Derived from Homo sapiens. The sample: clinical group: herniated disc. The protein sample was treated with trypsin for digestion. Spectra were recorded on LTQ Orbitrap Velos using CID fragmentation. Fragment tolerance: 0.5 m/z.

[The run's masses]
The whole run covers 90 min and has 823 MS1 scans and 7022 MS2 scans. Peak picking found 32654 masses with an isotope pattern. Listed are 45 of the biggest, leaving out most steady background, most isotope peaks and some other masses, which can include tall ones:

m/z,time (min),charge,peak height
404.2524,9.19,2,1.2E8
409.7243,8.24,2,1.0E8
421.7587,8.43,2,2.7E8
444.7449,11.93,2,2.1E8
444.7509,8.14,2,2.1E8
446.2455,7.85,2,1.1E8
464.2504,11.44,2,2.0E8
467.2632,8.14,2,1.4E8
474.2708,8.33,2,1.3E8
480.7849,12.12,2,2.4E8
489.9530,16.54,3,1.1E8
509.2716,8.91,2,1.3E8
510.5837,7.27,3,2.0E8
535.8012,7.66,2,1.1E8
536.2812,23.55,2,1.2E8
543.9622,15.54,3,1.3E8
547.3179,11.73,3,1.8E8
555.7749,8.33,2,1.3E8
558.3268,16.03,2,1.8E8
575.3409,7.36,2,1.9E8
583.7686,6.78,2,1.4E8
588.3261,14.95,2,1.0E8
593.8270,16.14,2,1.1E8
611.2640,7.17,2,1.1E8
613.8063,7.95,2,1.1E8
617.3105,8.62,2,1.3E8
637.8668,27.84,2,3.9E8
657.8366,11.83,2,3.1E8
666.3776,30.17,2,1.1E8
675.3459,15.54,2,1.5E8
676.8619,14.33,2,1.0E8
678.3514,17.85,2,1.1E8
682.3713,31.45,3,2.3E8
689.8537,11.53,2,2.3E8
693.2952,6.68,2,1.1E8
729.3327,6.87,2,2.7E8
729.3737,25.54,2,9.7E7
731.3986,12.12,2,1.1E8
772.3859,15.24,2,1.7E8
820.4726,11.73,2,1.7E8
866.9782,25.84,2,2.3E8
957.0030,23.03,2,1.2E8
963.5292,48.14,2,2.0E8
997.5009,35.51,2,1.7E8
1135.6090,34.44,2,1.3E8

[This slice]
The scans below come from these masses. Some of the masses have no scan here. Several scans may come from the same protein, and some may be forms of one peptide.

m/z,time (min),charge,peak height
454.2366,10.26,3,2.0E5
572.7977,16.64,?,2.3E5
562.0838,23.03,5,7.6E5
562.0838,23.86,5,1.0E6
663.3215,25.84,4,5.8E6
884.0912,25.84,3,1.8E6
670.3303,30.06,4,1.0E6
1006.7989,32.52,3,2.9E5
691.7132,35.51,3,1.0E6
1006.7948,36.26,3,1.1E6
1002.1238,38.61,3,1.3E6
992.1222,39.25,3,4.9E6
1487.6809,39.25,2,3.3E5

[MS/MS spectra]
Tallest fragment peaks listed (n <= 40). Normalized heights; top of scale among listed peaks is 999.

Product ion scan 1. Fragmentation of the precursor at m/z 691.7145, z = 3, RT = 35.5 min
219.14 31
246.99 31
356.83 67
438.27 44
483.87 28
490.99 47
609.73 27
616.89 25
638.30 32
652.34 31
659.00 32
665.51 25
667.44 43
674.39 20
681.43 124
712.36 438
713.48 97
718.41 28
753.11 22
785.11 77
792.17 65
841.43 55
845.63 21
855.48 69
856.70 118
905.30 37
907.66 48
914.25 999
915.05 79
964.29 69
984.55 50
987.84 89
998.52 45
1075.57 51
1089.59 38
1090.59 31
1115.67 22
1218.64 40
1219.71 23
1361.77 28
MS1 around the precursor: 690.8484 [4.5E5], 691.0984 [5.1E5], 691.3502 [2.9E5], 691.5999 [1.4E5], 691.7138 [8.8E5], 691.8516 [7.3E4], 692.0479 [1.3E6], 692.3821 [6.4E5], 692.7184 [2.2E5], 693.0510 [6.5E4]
Annotation: y6 at 712.36, y6^2 at 356.83, y7 +E[Methyl] at 855.48, y8 +E[Methyl] at 998.52, y12^2 at 718.41, y13^2 +F at 792.17, y14^2 +E at 856.70, y15^2 +D at 914.25, y16^2 +F at 987.84, b2 +VF at 246.99, b5 +DEF at 638.30, b9 at 1075.57, b10 +E[Methyl] at 1218.64, b11 +E[Methyl] at 1361.77, b11^2 at 681.43, b15^2 at 907.66, b16^2 +I at 964.29, a2 at 219.14, y6 13C at 713.48, b10 13C at 1219.71
Top candidate: VFDEFKPLVE[Methyl]E[Methyl]PQNLIK (75%) / VFDEFK[Methyl]PLVEE[Methyl]PQNLIK (10%)
Too few site-determining ions to place the modification firmly.
Protein: Albumin (ALB, P02768)

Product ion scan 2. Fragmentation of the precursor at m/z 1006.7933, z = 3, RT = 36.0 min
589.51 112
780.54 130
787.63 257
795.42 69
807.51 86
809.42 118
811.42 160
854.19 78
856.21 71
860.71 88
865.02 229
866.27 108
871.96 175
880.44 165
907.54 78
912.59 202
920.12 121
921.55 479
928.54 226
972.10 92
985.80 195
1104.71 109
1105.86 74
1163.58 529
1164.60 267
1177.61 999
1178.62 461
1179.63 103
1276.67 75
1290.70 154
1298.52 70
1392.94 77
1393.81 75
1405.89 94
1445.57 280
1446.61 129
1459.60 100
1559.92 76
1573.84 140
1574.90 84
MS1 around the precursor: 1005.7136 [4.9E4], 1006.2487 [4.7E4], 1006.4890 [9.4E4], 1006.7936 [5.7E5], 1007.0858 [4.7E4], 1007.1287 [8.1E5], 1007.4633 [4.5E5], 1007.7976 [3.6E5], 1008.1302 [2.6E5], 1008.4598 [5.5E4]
Annotation: y7 at 809.42, y8 +A at 880.44, y11 +PSL at 1177.61, y11^2 at 589.51, y12 +L at 1290.70, y15 +PAD at 1573.84, y15^2 at 787.63, y20^2 at 1104.71, b7 at 811.42, b11 at 1298.52, b12 +M[Oxidation] at 1445.57, b14^2 +PA at 807.51, b15^2 +D at 865.02, b16^2 +L at 921.55, b25^2 at 1392.94, b16-H2O^2 at 912.59, y11 13C at 1178.62, b12 13C at 1446.61, y15 13C at 1574.90
Top candidate: SHC[Carbamidomethyl]IAE[Methyl]VENDEM[Oxidation]PADLPSLAADFVE[Methyl]SK (20%) / SHC[Carbamidomethyl]IAE[Methyl]VENDEM[Oxidation]PADLPSLAAD[Methyl]FVESK (10%)
Too few site-determining ions to place the modification firmly.
Protein: Albumin (ALB, P02768), if the peptide is right

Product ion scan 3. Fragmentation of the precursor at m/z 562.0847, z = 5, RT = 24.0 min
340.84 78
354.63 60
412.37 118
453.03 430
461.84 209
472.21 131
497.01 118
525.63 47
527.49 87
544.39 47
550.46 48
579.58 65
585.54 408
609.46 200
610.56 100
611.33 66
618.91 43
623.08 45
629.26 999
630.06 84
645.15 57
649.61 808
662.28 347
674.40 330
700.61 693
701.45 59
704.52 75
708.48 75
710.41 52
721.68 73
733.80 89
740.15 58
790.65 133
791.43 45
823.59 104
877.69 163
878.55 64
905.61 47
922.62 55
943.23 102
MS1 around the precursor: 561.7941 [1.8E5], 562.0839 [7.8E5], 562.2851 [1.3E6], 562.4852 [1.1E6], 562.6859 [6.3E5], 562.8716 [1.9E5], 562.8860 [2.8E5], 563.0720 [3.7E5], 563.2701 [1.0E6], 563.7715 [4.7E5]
Annotation: none made
Top candidate: unassigned

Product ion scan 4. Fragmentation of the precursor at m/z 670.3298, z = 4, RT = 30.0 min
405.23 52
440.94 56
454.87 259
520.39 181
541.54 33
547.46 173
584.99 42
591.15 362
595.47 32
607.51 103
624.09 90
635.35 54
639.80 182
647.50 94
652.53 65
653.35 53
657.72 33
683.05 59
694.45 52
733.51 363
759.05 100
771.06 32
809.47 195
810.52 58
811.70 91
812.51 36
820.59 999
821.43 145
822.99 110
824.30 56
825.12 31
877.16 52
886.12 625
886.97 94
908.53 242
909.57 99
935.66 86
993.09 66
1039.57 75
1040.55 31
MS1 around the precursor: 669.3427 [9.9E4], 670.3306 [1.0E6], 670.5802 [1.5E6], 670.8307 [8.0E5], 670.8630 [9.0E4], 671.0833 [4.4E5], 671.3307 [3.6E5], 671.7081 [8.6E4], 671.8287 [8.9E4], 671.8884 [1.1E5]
Annotation: none made
Top candidate: not identified

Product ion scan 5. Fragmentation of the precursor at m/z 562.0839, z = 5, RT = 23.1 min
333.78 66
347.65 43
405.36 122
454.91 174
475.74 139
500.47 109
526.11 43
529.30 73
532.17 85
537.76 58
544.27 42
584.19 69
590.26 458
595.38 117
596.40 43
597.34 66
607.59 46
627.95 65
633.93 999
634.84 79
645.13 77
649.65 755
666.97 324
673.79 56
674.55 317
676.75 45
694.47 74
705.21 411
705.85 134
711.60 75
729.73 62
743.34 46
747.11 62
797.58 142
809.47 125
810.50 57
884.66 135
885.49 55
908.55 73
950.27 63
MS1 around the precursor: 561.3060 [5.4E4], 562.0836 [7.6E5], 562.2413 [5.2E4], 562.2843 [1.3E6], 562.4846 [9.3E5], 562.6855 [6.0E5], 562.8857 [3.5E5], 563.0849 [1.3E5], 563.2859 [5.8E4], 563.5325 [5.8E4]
Annotation: none made
Top candidate: none found

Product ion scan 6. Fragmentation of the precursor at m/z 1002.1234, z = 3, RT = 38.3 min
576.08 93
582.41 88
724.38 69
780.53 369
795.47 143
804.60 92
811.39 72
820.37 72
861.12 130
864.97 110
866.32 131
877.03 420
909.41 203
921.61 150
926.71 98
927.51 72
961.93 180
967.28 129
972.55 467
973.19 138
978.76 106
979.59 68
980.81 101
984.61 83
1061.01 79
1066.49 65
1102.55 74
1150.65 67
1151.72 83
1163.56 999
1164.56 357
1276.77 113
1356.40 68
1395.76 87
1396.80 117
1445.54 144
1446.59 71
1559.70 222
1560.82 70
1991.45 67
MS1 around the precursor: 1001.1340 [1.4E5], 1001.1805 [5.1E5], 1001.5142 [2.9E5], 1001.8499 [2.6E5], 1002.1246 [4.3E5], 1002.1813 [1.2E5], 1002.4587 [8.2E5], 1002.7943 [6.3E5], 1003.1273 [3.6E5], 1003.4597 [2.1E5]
Annotation: none made
Top candidate: unassigned

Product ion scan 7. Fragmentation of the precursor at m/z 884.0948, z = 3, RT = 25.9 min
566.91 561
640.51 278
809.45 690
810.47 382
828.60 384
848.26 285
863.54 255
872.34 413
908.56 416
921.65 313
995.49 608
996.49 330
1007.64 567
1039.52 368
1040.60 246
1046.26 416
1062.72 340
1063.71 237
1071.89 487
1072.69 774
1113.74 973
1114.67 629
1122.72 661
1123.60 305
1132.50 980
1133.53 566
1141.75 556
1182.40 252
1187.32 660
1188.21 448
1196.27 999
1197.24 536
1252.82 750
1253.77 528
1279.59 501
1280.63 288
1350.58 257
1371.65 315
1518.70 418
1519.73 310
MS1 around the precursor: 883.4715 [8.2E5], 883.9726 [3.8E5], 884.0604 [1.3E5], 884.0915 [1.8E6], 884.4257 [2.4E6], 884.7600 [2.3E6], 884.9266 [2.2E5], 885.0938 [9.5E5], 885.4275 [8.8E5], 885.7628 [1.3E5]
Annotation: y8 at 995.49, y9 +H at 1132.50, y9^2 at 566.91, y10 +F at 1279.59, y10^2 at 640.51, y11 +A at 1350.58, y14^2 +MC[Carbamidomethyl]T at 872.34, y15^2 +V at 921.65, y19^2 at 1141.75, b7 at 809.45, b8 +V at 908.56, b9 +M at 1039.52, b12 +C[Carbamidomethyl]TA at 1371.65, b13 +F at 1518.70, b14^2 +H at 828.60, b17^2 +DNE at 1007.64, b18^2 +E at 1071.89, b19^2 +T at 1122.72, b20^2 +F at 1196.27, b21^2 +L at 1252.82, b7 13C at 810.47, y8 13C at 996.49, b9 13C at 1040.60, y9 13C at 1133.53, y10 13C at 1280.63, b13 13C at 1519.73
Top candidate: LVRPEVDVMC[Carbamidomethyl]TAFHDNEETFLK (99%)
Protein: Albumin (ALB, P02768)

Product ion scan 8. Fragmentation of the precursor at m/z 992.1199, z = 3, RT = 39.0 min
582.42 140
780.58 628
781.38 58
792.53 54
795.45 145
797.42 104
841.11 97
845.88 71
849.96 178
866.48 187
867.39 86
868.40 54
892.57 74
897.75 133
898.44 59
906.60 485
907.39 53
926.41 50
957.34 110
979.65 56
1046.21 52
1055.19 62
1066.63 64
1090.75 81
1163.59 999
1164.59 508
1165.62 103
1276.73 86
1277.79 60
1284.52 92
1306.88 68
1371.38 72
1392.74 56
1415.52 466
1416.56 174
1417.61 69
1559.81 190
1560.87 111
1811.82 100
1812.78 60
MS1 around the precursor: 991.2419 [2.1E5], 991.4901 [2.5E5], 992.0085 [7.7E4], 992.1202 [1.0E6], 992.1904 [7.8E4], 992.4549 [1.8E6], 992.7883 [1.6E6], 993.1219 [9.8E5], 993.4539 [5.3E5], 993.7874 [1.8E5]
Annotation: y7 at 795.45, y8 +A at 866.48, y9 +L at 979.65, y10 +S at 1066.63, y11 +P at 1163.59, y11^2 at 582.42, y12 +L at 1276.73, y15 +PAD at 1559.81, y15^2 at 780.58, y16^2 +M at 845.88, b7 at 797.42, b8 +E at 926.41, b11 +NDE at 1284.52, b12 +M at 1415.52, b14^2 +PA at 792.53, b15^2 +D at 849.96, b16 +L at 1811.82, b16^2 at 906.60, b19^2 +PSL at 1055.19, b20^2 +A at 1090.75, b24^2 at 1306.88, b25^2 +E at 1371.38, y26-H2O^3 at 957.34, b15-H2O^2 at 841.11, b19-H2O^2 at 1046.21, a8 at 898.44, b16-H2O^2 or b16-NH3^2 at 897.75, y8 13C at 867.39, y11 13C at 1164.59, y12 13C at 1277.79, b12 13C at 1416.56, y15 13C at 1560.87, b16 13C at 1812.78
Top candidate: SHC[Carbamidomethyl]IAEVENDEMPADLPSLAADFVESK (99%)
Protein: Albumin (ALB, P02768)

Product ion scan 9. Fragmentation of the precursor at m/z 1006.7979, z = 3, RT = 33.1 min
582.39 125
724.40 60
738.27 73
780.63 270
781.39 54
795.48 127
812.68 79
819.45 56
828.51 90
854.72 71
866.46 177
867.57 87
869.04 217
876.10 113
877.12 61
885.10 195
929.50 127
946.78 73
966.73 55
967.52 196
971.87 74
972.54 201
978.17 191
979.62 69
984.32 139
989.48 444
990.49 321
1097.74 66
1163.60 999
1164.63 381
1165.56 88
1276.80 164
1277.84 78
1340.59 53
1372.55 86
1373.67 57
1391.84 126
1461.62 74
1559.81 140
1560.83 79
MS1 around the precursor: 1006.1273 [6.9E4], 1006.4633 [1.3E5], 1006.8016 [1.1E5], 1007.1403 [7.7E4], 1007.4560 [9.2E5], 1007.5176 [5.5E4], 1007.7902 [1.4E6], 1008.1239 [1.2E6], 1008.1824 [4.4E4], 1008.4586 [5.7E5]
Annotation: none made
Top candidate: none found

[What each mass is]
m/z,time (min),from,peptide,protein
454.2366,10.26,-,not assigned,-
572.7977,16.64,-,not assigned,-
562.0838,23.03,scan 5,not assigned,-
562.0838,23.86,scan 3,not assigned,-
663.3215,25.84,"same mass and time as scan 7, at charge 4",LVRPEVDVMC[Carbamidomethyl]TAFHDNEETFLK,ALB
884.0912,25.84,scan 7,LVRPEVDVMC[Carbamidomethyl]TAFHDNEETFLK,ALB
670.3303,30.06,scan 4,not assigned,-
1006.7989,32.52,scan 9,not assigned,-
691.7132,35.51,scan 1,VFDEFKPLVE[Methyl]E[Methyl]PQNLIK (site uncertain),ALB
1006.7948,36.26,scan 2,SHC[Carbamidomethyl]IAE[Methyl]VENDEM[Oxidation]PADLPSLAADFVE[Methyl]SK (only a guess),"ALB, if the peptide is right"
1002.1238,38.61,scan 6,not assigned,-
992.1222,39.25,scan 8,SHC[Carbamidomethyl]IAEVENDEMPADLPSLAADFVESK,ALB
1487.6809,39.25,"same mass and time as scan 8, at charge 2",SHC[Carbamidomethyl]IAEVENDEMPADLPSLAADFVESK,ALB

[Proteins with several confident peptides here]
- Scans 1, 7 and 8: 3 peptides of Albumin (ALB, P02768). These scans cover residues 139-160, 311-337 and 397-413 of its 609 residues. Scan 2 may belong here too.